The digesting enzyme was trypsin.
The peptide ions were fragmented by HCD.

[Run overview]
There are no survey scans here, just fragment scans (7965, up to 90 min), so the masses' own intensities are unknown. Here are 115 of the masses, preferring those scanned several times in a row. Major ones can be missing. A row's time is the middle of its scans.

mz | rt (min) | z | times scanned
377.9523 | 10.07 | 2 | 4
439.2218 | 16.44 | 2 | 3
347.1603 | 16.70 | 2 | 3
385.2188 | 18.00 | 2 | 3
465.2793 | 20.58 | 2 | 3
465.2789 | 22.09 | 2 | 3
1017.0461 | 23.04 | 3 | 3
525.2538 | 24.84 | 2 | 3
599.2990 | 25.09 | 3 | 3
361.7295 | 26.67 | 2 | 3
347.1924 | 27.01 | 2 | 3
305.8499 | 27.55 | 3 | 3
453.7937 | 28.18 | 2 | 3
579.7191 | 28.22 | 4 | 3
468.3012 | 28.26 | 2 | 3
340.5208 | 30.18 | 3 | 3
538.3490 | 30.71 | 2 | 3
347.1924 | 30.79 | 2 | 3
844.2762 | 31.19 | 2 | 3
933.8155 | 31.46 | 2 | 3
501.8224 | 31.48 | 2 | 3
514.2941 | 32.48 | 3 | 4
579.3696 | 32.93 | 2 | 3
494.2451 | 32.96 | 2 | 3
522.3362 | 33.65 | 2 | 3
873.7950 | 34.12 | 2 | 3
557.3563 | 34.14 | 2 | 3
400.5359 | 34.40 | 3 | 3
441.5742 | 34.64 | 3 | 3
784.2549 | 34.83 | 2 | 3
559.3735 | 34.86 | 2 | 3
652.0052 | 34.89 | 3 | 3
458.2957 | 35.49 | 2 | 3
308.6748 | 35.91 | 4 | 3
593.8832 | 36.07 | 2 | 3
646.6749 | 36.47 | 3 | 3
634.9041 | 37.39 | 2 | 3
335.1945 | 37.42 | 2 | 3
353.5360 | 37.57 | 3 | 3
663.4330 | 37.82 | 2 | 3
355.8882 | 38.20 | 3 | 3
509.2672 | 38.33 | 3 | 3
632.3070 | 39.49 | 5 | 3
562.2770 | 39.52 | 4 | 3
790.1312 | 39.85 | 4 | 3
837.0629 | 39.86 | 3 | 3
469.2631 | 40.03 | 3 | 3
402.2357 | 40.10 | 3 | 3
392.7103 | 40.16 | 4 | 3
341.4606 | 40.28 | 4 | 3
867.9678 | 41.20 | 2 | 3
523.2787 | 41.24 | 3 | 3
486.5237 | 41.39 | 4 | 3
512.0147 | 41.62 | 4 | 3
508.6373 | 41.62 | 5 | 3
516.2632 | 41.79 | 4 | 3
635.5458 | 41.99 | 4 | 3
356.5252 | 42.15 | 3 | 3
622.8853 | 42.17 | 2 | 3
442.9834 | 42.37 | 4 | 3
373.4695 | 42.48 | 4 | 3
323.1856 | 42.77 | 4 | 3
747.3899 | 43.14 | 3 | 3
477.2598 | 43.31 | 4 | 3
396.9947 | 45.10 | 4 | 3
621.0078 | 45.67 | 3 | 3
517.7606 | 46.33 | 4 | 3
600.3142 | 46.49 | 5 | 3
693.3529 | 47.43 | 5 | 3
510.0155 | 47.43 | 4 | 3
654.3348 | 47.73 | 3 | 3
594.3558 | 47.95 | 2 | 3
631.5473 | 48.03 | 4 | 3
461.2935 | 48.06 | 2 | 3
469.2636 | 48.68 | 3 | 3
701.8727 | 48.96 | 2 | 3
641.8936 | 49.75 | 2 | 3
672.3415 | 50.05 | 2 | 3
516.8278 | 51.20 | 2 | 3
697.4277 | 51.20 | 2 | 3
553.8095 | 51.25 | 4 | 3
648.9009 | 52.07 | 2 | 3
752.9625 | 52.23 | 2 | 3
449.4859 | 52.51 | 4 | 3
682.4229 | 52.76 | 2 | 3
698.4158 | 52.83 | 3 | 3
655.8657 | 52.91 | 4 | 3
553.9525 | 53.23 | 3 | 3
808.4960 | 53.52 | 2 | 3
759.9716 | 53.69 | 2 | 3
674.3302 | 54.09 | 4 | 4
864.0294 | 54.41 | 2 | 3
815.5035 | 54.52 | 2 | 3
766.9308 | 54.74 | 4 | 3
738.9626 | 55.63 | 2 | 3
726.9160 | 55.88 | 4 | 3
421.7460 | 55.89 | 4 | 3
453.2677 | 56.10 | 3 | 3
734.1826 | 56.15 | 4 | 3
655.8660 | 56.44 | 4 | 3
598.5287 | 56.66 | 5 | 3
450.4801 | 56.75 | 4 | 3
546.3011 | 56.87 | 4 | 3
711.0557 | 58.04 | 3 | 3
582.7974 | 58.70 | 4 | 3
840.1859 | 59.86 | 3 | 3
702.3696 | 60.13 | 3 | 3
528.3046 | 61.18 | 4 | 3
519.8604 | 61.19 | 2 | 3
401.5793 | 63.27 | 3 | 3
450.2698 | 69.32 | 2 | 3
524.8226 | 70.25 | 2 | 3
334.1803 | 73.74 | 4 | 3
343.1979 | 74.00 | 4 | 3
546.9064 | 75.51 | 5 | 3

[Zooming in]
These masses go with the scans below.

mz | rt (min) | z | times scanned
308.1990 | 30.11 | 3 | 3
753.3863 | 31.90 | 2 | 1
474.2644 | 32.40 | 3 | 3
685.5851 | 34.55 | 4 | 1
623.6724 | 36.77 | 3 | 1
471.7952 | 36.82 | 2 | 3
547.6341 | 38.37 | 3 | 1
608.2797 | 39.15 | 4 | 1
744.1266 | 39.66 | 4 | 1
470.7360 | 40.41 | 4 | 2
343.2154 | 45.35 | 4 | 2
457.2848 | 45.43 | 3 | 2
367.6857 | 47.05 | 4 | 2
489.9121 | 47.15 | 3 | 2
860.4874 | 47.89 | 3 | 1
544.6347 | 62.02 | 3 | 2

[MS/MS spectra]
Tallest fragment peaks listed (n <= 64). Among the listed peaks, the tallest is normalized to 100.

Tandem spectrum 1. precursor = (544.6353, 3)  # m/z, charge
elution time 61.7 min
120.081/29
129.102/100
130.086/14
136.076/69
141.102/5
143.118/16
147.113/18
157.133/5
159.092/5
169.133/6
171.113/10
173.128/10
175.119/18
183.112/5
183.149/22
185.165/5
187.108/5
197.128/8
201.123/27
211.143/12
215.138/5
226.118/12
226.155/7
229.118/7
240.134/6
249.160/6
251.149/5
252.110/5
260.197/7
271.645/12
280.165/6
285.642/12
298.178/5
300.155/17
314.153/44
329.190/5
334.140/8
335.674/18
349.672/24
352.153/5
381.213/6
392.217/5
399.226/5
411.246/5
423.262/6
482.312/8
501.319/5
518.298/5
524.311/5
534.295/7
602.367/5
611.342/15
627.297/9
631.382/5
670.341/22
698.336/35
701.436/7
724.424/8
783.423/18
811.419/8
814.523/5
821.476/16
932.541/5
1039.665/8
Likeliest peptide: FREHGAIPLSTYLK, 0.99
Marked peaks: F immonium (120.081), y(1)-H2O (129.102), y(1)-NH3 (130.086), Y immonium (136.076), y(1) (147.113), y(2) (260.197), int PLS-H2O (280.165), b(4)++ (285.642), int PLS (298.178), b(5)++ (314.153), int STY-H2O (334.140), b(6)++ (349.672), int STY (352.153), int PLST (399.226), y(7)++ (411.246), y(3) (423.262), y(4) (524.311), y(5) (611.342), b(5) (627.297), a(6) (670.341), b(6) (698.336), y(6) (724.424), a(7) (783.423), b(7) (811.419), y(7) (821.476)

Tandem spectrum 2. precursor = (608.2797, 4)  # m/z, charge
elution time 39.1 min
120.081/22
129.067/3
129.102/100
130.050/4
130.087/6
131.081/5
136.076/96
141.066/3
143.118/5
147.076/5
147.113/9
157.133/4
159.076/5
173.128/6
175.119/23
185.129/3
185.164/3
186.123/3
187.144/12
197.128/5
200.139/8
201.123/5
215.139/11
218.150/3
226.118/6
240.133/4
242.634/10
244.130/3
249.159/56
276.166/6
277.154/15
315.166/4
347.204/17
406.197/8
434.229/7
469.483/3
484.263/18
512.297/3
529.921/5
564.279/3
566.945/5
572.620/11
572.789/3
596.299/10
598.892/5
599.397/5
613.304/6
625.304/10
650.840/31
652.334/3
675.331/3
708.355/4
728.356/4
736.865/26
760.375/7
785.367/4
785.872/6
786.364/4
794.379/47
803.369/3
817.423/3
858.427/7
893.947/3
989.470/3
Likeliest peptide: not identified

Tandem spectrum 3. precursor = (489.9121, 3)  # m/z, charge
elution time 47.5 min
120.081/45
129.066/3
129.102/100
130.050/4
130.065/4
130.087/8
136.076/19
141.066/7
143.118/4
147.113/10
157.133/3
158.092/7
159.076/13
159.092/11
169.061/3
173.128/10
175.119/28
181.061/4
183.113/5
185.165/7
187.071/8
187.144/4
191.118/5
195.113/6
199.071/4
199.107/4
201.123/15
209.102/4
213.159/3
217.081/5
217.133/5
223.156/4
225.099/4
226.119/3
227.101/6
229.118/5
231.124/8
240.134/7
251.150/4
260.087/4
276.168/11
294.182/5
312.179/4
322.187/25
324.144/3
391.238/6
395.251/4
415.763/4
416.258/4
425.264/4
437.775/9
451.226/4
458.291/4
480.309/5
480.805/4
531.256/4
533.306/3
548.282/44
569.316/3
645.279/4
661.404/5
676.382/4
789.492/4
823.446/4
Likeliest peptide: KEGASGDFKPEFR, 0.99
Marked peaks: F immonium (120.081), y(1)-NH3 (158.092), y(1) (175.119), y(3)++ (226.119), b(2)-H2O (240.134), int SGD (260.087), y(2) (322.187), y(3) (451.226), y(4)-NH3 (531.256), y(4) (548.282), b(7) (645.279), y(5) (676.382), y(6) (823.446)

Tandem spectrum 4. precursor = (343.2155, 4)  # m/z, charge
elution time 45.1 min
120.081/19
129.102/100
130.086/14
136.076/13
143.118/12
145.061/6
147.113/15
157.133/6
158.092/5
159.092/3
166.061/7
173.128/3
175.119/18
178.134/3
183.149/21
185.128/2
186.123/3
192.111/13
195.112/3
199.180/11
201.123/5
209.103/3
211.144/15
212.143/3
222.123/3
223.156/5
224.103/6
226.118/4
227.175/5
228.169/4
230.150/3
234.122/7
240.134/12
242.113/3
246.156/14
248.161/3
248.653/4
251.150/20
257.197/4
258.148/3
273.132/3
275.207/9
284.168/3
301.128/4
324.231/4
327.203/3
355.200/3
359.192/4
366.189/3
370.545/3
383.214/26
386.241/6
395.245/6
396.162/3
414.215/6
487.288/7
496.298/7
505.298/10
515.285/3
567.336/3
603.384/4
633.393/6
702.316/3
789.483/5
Likeliest peptide: GSPLLIGVKTEKK, 0.99
Marked peaks: y(1)-H2O (129.102), y(1)-NH3 (130.086), b(2) (145.061), y(1) (147.113), b(3)-H2O (224.103), b(3) (242.113), y(2)-H2O (257.197), y(2) (275.207), a(4) (327.203), b(4) (355.200), y(3)-H2O (386.241), y(7)++ (395.245), y(4)-H2O (487.288), y(4) (505.298), y(5) (633.393), y(7) (789.483)

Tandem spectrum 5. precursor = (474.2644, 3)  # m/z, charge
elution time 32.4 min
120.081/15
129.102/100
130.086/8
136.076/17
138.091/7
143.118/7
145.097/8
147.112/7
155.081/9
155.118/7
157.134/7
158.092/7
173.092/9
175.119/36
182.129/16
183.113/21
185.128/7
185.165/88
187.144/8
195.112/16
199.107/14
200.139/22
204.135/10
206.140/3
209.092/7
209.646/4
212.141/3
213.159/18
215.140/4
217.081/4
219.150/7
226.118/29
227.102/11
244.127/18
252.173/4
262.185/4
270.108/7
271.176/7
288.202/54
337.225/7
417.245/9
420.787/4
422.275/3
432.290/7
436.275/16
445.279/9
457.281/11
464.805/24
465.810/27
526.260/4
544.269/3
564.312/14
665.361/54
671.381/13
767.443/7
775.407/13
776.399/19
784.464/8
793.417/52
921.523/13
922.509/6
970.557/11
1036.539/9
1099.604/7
Likeliest peptide: VIATDKQTFELR, 0.99
Marked peaks: F immonium (120.081), int AT-CO (145.097), int AT-H2O (155.081), int IA-CO (157.134), y(1)-NH3 (158.092), int AT (173.092), y(1) (175.119), int IA (185.128), a(2) (185.165), b(2) (213.159), int TD (217.081), int DK (244.127), y(2)-NH3 (271.176), y(2) (288.202), y(3) (417.245), y(4) (564.312), y(5) (665.361), y(6)-H2O (775.407), y(6)-NH3 (776.399), y(6) (793.417), y(8) (1036.539)

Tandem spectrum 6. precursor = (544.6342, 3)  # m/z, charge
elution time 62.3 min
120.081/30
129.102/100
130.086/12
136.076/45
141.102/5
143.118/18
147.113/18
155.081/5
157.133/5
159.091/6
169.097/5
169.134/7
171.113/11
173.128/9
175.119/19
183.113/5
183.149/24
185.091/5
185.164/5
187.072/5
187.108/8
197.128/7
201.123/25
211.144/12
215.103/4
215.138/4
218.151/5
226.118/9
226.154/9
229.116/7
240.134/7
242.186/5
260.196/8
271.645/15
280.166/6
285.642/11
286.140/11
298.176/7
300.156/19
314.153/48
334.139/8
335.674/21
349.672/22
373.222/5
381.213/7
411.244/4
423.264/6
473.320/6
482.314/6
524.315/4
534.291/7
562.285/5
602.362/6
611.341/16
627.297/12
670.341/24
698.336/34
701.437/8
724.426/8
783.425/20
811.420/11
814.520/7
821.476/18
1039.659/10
Same precursor as scan 1. The peaks in common include scan 1's b(7), y(1), y(2), y(3), y(5), y(6), y(7) and y(7)++.
Likeliest peptide: FREHGAIPLSTYLK, 0.99
Marked peaks: F immonium (120.081), y(1)-H2O (129.102), y(1)-NH3 (130.086), Y immonium (136.076), y(1) (147.113), y(2)-H2O (242.186), y(2) (260.196), int PLS-H2O (280.166), b(4)++ (285.642), int PLS (298.176), b(5)++ (314.153), b(6)++ (349.672), y(7)++ (411.244), y(3) (423.264), int PLSTY (562.285), y(5) (611.341), b(5) (627.297), a(6) (670.341), b(6) (698.336), y(6) (724.426), a(7) (783.425), b(7) (811.420), y(7) (821.476)

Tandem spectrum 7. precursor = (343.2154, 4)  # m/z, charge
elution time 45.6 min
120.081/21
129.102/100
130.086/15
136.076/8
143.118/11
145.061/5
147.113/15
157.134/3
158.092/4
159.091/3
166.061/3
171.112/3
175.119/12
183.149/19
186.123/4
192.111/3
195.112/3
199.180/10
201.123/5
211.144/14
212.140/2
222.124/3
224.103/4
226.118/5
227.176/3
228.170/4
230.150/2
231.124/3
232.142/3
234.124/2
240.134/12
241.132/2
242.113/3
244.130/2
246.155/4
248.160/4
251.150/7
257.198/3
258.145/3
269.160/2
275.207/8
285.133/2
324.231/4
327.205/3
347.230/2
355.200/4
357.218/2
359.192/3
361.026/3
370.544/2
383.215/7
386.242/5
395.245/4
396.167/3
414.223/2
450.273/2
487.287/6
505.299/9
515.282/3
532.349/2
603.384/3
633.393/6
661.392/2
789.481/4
Same precursor as scan 4. Shared peaks include scan 4's b(3), b(4), y(1), y(2), y(4), y(5), y(7) and y(7)++.
Likeliest peptide: GSPLLIGVKTEKK, 0.99
Marked peaks: y(1)-H2O (129.102), y(1)-NH3 (130.086), b(2) (145.061), y(1) (147.113), b(3)-H2O (224.103), b(3) (242.113), y(2)-H2O (257.198), y(2) (275.207), a(4) (327.205), b(4) (355.200), int KTE (359.192), y(3)-H2O (386.242), y(7)++ (395.245), b(5)-H2O (450.273), y(4)-H2O (487.287), y(4) (505.299), y(5) (633.393), y(7) (789.481)

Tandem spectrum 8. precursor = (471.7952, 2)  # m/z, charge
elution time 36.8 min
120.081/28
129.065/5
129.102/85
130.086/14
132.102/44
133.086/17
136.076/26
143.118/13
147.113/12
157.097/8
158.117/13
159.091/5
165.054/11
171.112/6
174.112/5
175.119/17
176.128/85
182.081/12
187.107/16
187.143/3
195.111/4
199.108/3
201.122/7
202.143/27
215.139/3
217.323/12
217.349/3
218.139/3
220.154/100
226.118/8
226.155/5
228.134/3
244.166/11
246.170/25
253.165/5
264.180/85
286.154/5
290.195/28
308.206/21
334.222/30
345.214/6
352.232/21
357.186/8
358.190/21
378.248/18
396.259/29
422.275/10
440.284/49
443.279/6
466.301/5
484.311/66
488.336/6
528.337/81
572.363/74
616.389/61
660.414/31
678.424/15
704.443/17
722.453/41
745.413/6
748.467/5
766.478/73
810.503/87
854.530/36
Likeliest peptide: no reliable match

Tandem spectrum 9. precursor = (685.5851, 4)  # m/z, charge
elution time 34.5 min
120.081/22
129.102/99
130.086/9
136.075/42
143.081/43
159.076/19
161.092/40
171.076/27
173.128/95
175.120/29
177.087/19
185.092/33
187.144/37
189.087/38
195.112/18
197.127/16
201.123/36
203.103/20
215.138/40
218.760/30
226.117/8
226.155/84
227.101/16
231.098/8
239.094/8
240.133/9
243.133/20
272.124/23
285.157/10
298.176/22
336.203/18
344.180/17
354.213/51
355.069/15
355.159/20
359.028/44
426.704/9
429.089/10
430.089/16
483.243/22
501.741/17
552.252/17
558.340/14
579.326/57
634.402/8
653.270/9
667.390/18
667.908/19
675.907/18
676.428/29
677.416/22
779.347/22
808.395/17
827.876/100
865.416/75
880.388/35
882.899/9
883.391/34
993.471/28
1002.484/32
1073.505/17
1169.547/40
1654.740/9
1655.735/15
Likeliest peptide: STTTIEVPKQPPEEEAHGGGDYGLAR, 0.90
Marked peaks: Y immonium (136.075), a(2) (161.092), b(2)-H2O (171.076), y(1) (175.120), b(2) (189.087), b(3)-H2O (272.124), int TIE (344.180), int PKQ (354.213), y(10)++ (501.741), y(16)+++ (552.252), y(5) (579.326), y(15)++ (779.347), y(8) (808.395), y(16)++ (827.876), y(9) (865.416), y(17)-H2O++ (882.899), y(17)-NH3++ (883.391), y(10) (1002.484), y(11) (1073.505), y(16) (1654.740), y(16) 13C (1655.735)

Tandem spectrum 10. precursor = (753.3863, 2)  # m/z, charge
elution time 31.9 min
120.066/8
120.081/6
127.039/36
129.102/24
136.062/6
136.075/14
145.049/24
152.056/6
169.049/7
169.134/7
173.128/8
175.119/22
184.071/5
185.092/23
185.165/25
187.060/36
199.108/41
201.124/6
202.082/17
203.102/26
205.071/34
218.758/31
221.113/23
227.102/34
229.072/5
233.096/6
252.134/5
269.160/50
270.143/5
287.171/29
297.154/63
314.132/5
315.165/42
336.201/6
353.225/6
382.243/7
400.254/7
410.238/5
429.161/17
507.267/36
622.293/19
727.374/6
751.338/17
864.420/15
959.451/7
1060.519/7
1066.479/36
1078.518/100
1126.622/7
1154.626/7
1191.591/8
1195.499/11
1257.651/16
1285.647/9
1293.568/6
Likeliest peptide: GGSIIPVRSESAMTT, 0.80
Marked peaks: y(1) (120.066), b(3)-H2O (184.071), b(3) (202.082), y(2)-H2O (203.102), y(2) (221.113), a(4) (287.171), b(4)-H2O (297.154), b(4) (315.165), b(5)-H2O (410.238), y(10)-H2O (1060.519), y(10) (1078.518), a(12) (1126.622), b(12) (1154.626), y(11) (1191.591), a(13) (1257.651), b(13) (1285.647)

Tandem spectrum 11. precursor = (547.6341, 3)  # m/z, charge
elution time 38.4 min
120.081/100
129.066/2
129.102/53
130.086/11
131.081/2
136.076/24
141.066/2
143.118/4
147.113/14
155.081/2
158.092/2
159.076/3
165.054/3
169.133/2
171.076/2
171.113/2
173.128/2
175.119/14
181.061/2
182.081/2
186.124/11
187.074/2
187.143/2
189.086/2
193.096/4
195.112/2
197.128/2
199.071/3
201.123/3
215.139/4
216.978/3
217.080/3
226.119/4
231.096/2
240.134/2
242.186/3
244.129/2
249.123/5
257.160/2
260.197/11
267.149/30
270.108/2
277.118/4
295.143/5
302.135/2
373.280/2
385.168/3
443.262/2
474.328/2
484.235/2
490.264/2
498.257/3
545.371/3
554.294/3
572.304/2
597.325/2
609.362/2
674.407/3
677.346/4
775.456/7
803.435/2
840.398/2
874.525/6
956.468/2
Likeliest peptide: FFESAGKVTEATIIK, 0.99
Marked peaks: F immonium (120.081), int AG (129.066), y(1)-H2O (129.102), y(1)-NH3 (130.086), int SA-CO (131.081), int SA-H2O (141.066), y(1) (147.113), int SA (159.076), int VT-CO (173.128), int GK (186.124), y(3)++ (187.143), int ES-CO (189.086), int TI-H2O (197.128), int ES-H2O (199.071), int VT (201.123), int TI (215.139), int ES (217.080), int TE (231.096), y(2)-H2O (242.186), int FE-CO (249.123), int AGK (257.160), y(2) (260.197), a(2) (267.149), int FE (277.118), b(2) (295.143), int TEA (302.135), y(3) (373.280), y(4) (474.328), y(12)++ (609.362), y(6) (674.407), y(7) (775.456), y(8) (874.525)

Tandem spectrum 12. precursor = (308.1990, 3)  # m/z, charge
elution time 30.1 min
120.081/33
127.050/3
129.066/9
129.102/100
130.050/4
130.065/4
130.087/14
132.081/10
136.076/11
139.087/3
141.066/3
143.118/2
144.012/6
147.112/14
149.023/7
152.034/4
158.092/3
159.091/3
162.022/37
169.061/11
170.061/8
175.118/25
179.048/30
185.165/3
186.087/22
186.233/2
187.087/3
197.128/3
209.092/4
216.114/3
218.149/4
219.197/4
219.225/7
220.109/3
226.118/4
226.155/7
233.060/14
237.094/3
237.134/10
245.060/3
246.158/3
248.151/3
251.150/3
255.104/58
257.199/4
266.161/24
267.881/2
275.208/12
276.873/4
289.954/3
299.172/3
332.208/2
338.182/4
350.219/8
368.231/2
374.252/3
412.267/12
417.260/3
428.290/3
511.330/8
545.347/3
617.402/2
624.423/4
Likeliest peptide: LGQIVHKK, 0.90
Marked peaks: y(1)-H2O (129.102), y(1)-NH3 (130.087), a(2) (143.118), y(1) (147.112), y(2)-H2O (257.199), y(2) (275.208), b(3) (299.172), y(6)-NH3++ (368.231), y(3) (412.267), b(5) (511.330), y(5) (624.423)

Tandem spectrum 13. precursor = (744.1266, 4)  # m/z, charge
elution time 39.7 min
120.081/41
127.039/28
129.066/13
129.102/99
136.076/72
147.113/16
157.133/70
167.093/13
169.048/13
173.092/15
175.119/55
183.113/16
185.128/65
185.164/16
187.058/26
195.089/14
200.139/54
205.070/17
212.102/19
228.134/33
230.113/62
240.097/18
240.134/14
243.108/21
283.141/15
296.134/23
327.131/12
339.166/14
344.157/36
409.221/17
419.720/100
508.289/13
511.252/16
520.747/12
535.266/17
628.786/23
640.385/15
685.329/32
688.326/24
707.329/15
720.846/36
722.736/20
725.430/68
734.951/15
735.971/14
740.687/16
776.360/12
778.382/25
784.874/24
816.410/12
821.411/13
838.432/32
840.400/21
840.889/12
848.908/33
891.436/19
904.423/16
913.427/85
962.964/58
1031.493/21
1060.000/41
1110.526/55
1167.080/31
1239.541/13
Likeliest peptide: LATQNILTGHVEQQAISESDFRTQMR, 0.99
Marked peaks: F immonium (120.081), a(2) (157.133), int GH-CO (167.093), int AT (173.092), y(1) (175.119), b(2) (185.128), int GH (195.089), int NI-CO (200.139), int TQ-H2O (212.102), int NI (228.134), int TQ (230.113), int QN (243.108), int TGH (296.134), int TQN (344.157), int LTGH (409.221), y(6)++ (419.720), b(5)-NH3 (511.252), y(8)++ (520.747), y(4) (535.266), y(10)++ (628.786), y(11)++ (685.329), y(12)++ (720.846), y(19)+++ (740.687), y(13)-NH3++ (776.360), y(20)+++ (778.382), y(13)++ (784.874), y(6)-NH3 (821.411), y(6) (838.432), y(14)-NH3++ (840.400), y(14)++ (848.908), y(15)-H2O++ (904.423), y(15)++ (913.427), y(16)++ (962.964), y(17)++ (1031.493), y(18)++ (1060.000), y(19)++ (1110.526), y(20)++ (1167.080), y(10)-NH3 (1239.541)

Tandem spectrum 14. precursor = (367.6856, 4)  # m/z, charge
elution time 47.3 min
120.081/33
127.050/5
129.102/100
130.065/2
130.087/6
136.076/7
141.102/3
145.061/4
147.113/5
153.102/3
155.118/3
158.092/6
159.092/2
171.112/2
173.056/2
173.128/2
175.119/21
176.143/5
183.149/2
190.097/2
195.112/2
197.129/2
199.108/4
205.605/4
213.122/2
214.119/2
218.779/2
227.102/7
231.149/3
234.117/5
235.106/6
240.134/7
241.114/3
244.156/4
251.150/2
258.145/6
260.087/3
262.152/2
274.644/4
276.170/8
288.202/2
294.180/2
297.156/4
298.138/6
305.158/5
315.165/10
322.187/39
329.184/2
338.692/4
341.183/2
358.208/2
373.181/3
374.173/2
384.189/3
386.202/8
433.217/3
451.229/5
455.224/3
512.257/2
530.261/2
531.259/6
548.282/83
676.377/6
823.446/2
Same neutral mass as scan 3, at another charge and at about the same time. The peaks in common include scan 3's y(1), y(2), y(3), y(4), y(5) and y(6).
Likeliest peptide: KEGASGDFKPEFR, 0.99
Marked peaks: F immonium (120.081), int SG-H2O (127.050), int SG (145.061), y(1)-NH3 (158.092), int GD (173.056), y(1) (175.119), int PE-CO (199.108), int PE (227.102), b(2)-H2O (240.134), b(2) (258.145), int SGD (260.087), y(4)++ (274.644), int FK (276.170), b(3)-H2O (297.156), b(3)-NH3 (298.138), y(2)-NH3 (305.158), b(3) (315.165), y(2) (322.187), y(5)++ (338.692), a(4) (358.208), int PEF (374.173), b(4) (386.202), y(3)-H2O (433.217), y(3) (451.229), b(5)-H2O (455.224), b(6) (530.261), y(4)-NH3 (531.259), y(4) (548.282), y(5) (676.377), y(6) (823.446)

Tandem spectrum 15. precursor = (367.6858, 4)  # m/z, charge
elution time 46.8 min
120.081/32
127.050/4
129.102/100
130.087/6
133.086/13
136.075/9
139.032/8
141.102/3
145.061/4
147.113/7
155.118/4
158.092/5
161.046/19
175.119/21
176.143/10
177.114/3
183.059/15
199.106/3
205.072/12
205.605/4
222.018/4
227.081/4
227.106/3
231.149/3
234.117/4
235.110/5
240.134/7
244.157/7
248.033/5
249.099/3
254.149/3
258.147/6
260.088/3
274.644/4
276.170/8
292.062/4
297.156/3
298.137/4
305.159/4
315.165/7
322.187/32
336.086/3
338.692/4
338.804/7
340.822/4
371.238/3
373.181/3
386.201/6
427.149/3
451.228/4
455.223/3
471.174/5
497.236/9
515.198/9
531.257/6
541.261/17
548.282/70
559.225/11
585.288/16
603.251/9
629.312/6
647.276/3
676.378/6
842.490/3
The same neutral mass as scan 3, at another charge. The peaks in common include scan 3's y(1), y(2), y(3), y(4) and y(5).
Likeliest peptide: KEGASGDFKPEFR, 0.99
Marked peaks: F immonium (120.081), y(1)-NH3 (158.092), y(1) (175.119), b(2)-H2O (240.134), b(2) (258.147), int SGD (260.088), y(4)++ (274.644), b(3)-H2O (297.156), b(3)-NH3 (298.137), y(2)-NH3 (305.159), b(3) (315.165), y(2) (322.187), y(5)++ (338.692), b(4) (386.201), y(3) (451.228), b(5)-H2O (455.223), y(4)-NH3 (531.257), y(4) (548.282), y(5) (676.378)

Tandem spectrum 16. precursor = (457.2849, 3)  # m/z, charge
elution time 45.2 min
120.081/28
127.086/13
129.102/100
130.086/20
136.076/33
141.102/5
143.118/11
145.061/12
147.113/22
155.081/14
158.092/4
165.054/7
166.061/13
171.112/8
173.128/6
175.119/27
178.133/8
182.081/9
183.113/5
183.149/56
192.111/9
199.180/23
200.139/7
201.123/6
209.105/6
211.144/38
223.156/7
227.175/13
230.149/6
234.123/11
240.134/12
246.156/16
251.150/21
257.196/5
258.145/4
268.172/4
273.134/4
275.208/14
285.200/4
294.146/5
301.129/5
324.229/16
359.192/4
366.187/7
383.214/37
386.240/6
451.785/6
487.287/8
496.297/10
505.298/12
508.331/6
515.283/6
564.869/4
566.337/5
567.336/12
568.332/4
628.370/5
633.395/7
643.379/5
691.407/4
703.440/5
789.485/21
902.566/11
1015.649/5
Same neutral mass as scan 4, at another charge and at about the same time. Shared peaks include scan 4's b(2), y(1), y(2), y(4), y(5) and y(7).
Likeliest peptide: GSPLLIGVKTEKK, 0.99
Marked peaks: y(1)-H2O (129.102), y(1)-NH3 (130.086), b(2) (145.061), y(1) (147.113), y(2)-H2O (257.196), y(2) (275.208), y(3)-H2O (386.240), y(8)++ (451.785), y(4)-H2O (487.287), y(4) (505.298), y(9)++ (508.331), y(10)++ (564.869), y(5) (633.395), y(7) (789.485), y(8) (902.566), y(9) (1015.649)

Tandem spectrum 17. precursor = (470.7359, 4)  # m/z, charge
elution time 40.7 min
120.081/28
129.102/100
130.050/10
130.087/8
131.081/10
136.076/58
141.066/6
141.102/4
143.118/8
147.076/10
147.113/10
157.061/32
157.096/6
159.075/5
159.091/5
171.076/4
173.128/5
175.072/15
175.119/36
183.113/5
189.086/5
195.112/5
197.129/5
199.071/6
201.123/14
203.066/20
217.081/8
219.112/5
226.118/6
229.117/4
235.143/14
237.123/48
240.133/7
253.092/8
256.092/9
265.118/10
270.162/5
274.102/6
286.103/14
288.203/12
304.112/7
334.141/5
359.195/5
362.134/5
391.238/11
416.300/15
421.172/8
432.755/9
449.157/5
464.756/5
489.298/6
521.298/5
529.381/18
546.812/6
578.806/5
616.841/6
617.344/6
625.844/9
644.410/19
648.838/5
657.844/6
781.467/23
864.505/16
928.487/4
Likeliest peptide: SDTYVGTDIM[+15.9949]HDIKLR, 0.99
Marked peaks: Y immonium (136.076), a(2) (175.072), y(1) (175.119), b(2) (203.066), int GTD-H2O (256.092), int GTD (274.102), b(3)-H2O (286.103), y(2) (288.203), b(3) (304.112), y(6)++ (391.238), y(3) (416.300), y(7)-CH4SO++ (432.755), y(7)++ (464.756), y(8)-CH4SO++ (489.298), y(8)++ (521.298), y(4) (529.381), y(9)-CH4SO++ (546.812), y(9)++ (578.806), y(11)-CH4SO++ (625.844), y(5) (644.410), y(11)-H2O++ (648.838), y(11)++ (657.844), y(6) (781.467), y(7)-CH4SO (864.505)

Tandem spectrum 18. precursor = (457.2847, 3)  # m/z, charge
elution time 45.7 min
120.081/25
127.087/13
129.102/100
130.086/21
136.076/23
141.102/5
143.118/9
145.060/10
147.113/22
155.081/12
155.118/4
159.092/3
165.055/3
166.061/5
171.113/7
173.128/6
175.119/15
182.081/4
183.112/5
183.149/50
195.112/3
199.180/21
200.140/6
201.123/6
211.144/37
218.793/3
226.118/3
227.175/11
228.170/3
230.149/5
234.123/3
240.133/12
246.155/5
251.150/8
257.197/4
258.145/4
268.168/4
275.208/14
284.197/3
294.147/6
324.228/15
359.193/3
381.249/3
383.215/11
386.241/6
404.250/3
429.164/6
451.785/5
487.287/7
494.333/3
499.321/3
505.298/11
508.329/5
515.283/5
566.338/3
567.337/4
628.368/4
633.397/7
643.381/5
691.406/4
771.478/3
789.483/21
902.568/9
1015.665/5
The same neutral mass as scan 7, at another charge and at about the same time. Recurring here: that scan's b(2), y(1), y(2), y(4), y(5) and y(7).
Likeliest peptide: GSPLLIGVKTEKK, 0.98
Marked peaks: y(1)-H2O (129.102), y(1)-NH3 (130.086), b(2) (145.060), y(1) (147.113), y(2)-H2O (257.197), y(2) (275.208), int LIG (284.197), int PLL (324.228), int KTE (359.193), y(3)-H2O (386.241), y(3) (404.250), y(8)++ (451.785), y(4)-H2O (487.287), int PLLIG (494.333), y(9)-H2O++ (499.321), y(4) (505.298), y(9)++ (508.329), y(5) (633.397), y(7)-H2O (771.478), y(7) (789.483), y(8) (902.568)

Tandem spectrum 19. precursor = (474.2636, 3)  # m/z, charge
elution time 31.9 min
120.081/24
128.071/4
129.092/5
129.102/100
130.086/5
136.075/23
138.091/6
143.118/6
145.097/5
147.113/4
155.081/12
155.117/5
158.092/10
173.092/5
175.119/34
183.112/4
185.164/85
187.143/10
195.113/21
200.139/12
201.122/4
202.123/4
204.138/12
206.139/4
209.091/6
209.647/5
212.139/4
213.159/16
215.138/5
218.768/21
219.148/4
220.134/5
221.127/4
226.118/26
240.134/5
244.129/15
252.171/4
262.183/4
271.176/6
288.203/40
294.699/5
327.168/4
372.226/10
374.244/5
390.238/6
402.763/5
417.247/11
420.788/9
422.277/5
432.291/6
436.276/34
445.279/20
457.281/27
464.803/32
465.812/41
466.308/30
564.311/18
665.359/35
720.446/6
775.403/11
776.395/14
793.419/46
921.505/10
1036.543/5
Same precursor as scan 5. Recurring here: that scan's b(2), y(1), y(2), y(3), y(4), y(5), y(6) and y(8).
Likeliest peptide: VIATDKQTFELR, 0.99
Marked peaks: F immonium (120.081), y(1)-NH3 (158.092), y(1) (175.119), a(2) (185.164), b(2) (213.159), y(2)-NH3 (271.176), y(2) (288.203), y(3) (417.247), y(4) (564.311), y(5) (665.359), y(6)-H2O (775.403), y(6)-NH3 (776.395), y(6) (793.419), y(7) (921.505), y(8) (1036.543)

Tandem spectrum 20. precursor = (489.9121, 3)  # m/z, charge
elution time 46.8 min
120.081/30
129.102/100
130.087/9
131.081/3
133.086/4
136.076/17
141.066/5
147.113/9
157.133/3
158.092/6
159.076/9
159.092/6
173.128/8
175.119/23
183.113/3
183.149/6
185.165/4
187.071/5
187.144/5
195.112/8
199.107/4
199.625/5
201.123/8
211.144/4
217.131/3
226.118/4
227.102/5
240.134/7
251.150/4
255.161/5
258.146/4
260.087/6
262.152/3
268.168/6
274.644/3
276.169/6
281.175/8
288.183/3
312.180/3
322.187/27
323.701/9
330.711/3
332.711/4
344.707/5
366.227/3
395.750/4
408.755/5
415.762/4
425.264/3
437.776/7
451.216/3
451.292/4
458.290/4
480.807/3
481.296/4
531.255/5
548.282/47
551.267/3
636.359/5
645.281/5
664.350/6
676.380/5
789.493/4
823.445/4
The same precursor as scan 3. Shared peaks include scan 3's b(7), y(1), y(2), y(3)++, y(4), y(5) and y(6).
Likeliest peptide: KEGASGDFKPEFR, 0.99
Marked peaks: F immonium (120.081), y(1)-NH3 (158.092), y(1) (175.119), y(3)++ (226.118), b(2)-H2O (240.134), b(2) (258.146), int SGD (260.087), y(4)++ (274.644), y(2) (322.187), y(4)-NH3 (531.255), y(4) (548.282), b(7) (645.281), y(5) (676.380), y(6) (823.445)

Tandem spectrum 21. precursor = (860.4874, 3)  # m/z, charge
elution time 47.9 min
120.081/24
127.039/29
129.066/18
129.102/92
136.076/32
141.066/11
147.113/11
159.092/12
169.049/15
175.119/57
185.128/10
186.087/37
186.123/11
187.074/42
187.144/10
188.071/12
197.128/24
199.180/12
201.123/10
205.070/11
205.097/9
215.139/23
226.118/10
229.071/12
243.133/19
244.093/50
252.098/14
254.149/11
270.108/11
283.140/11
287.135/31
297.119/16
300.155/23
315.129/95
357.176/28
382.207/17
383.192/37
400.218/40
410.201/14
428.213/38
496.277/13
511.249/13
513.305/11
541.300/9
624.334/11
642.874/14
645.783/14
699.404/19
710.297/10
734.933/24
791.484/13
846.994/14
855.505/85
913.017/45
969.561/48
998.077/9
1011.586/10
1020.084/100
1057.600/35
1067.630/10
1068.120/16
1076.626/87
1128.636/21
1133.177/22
Likeliest peptide: AGGEILTLDQLALRAPTGSNTVLLR, 0.99
Marked peaks: b(2) (129.066), y(1) (175.119), int LA (185.128), b(3) (186.087), int LT-CO (187.144), int LT-H2O (197.128), int TV (201.123), int LT (215.139), int EI (243.133), int DQ (244.093), a(4) (287.135), b(4)-H2O (297.119), int GEI (300.155), b(4) (315.129), int LDQ (357.176), a(5) (400.218), b(5)-H2O (410.201), b(5) (428.213), a(6) (513.305), b(6) (541.300), b(7)-H2O (624.334), y(12)++ (642.874), y(14)++ (734.933), y(16)-NH3++ (846.994), y(16)++ (855.505), y(17)++ (913.017), y(18)++ (969.561), y(19)++ (1020.084), y(10) (1057.600), y(20)-H2O++ (1067.630), y(20)-NH3++ (1068.120), y(20)++ (1076.626), y(11) (1128.636), y(21)++ (1133.177)

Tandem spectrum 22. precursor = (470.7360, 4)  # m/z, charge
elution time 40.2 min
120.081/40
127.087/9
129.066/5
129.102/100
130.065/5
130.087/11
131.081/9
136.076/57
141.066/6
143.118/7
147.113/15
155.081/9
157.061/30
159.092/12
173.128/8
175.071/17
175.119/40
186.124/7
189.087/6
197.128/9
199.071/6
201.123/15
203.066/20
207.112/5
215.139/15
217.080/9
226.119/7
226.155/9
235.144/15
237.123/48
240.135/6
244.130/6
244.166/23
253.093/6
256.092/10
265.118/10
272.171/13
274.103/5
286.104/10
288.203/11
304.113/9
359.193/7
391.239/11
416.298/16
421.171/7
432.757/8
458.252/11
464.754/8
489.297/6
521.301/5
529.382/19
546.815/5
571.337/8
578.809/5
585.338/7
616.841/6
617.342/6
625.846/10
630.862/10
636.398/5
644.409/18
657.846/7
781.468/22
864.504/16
Same precursor as scan 17 and at about the same time. Recurring here: that scan's y(4), y(5), y(6), y(6)++, y(7)++, y(8)++, y(9)++ and y(11)++.
Likeliest peptide: SDTYVGTDIM[+15.9949]HDIKLR, 0.99
Marked peaks: Y immonium (136.076), a(2) (175.071), y(1) (175.119), b(2) (203.066), int GTD-H2O (256.092), int GTD (274.103), b(3)-H2O (286.104), y(2) (288.203), b(3) (304.113), y(6)++ (391.239), y(3) (416.298), y(7)-CH4SO++ (432.757), y(7)++ (464.754), y(8)-CH4SO++ (489.297), y(8)++ (521.301), y(4) (529.382), y(9)-CH4SO++ (546.815), y(9)++ (578.809), y(11)-CH4SO++ (625.846), y(5) (644.409), y(11)++ (657.846), y(6) (781.468), y(7)-CH4SO (864.504)

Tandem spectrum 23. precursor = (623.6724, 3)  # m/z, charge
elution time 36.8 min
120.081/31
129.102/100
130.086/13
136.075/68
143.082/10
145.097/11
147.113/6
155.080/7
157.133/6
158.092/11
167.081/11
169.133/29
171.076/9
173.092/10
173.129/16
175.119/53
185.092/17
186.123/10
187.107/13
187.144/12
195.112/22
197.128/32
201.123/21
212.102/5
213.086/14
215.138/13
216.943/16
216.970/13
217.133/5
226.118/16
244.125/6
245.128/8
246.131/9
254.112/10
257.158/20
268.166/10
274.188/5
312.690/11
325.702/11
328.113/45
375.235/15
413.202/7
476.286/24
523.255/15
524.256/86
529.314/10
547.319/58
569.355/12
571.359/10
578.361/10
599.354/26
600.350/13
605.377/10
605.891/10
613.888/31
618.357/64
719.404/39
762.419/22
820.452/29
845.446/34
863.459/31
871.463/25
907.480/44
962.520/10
Likeliest peptide: KTLAGGAYTVSTTAATTVR, 0.99
Marked peaks: Y immonium (136.075), int AA (143.082), int TA-CO (145.097), int TA-H2O (155.080), y(1)-NH3 (158.092), int TA (173.092), int TV-CO (173.129), y(1) (175.119), int VS (187.107), int TL-CO (187.144), int TL-H2O (197.128), int TV (201.123), int TL (215.138), y(2)-NH3 (257.158), y(2) (274.188), y(3) (375.235), y(4) (476.286), y(5)-H2O (529.314), y(5) (547.319), a(7) (571.359), b(7) (599.354), y(6)-H2O (600.350), y(6) (618.357), y(7) (719.404), b(8) (762.419), y(8) (820.452), b(9)-H2O (845.446), b(9) (863.459), y(9) (907.480), b(10) (962.520)

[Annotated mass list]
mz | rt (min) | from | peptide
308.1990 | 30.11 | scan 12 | LGQIVHKK
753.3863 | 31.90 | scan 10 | GGSIIPVRSESAMTT (uncertain)
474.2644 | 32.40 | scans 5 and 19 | VIATDKQTFELR
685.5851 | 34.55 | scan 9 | STTTIEVPKQPPEEEAHGGGDYGLAR
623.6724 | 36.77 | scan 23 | KTLAGGAYTVSTTAATTVR
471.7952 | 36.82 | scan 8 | unknown
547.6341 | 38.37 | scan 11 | FFESAGKVTEATIIK
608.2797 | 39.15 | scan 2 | unknown
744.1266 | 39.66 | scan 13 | LATQNILTGHVEQQAISESDFRTQMR
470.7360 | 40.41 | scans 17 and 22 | SDTYVGTDIM[+15.9949]HDIKLR
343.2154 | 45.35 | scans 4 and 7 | GSPLLIGVKTEKK
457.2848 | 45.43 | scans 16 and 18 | GSPLLIGVKTEKK
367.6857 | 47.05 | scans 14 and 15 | KEGASGDFKPEFR
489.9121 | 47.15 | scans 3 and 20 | KEGASGDFKPEFR
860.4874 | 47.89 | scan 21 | AGGEILTLDQLALRAPTGSNTVLLR
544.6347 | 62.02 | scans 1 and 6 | FREHGAIPLSTYLK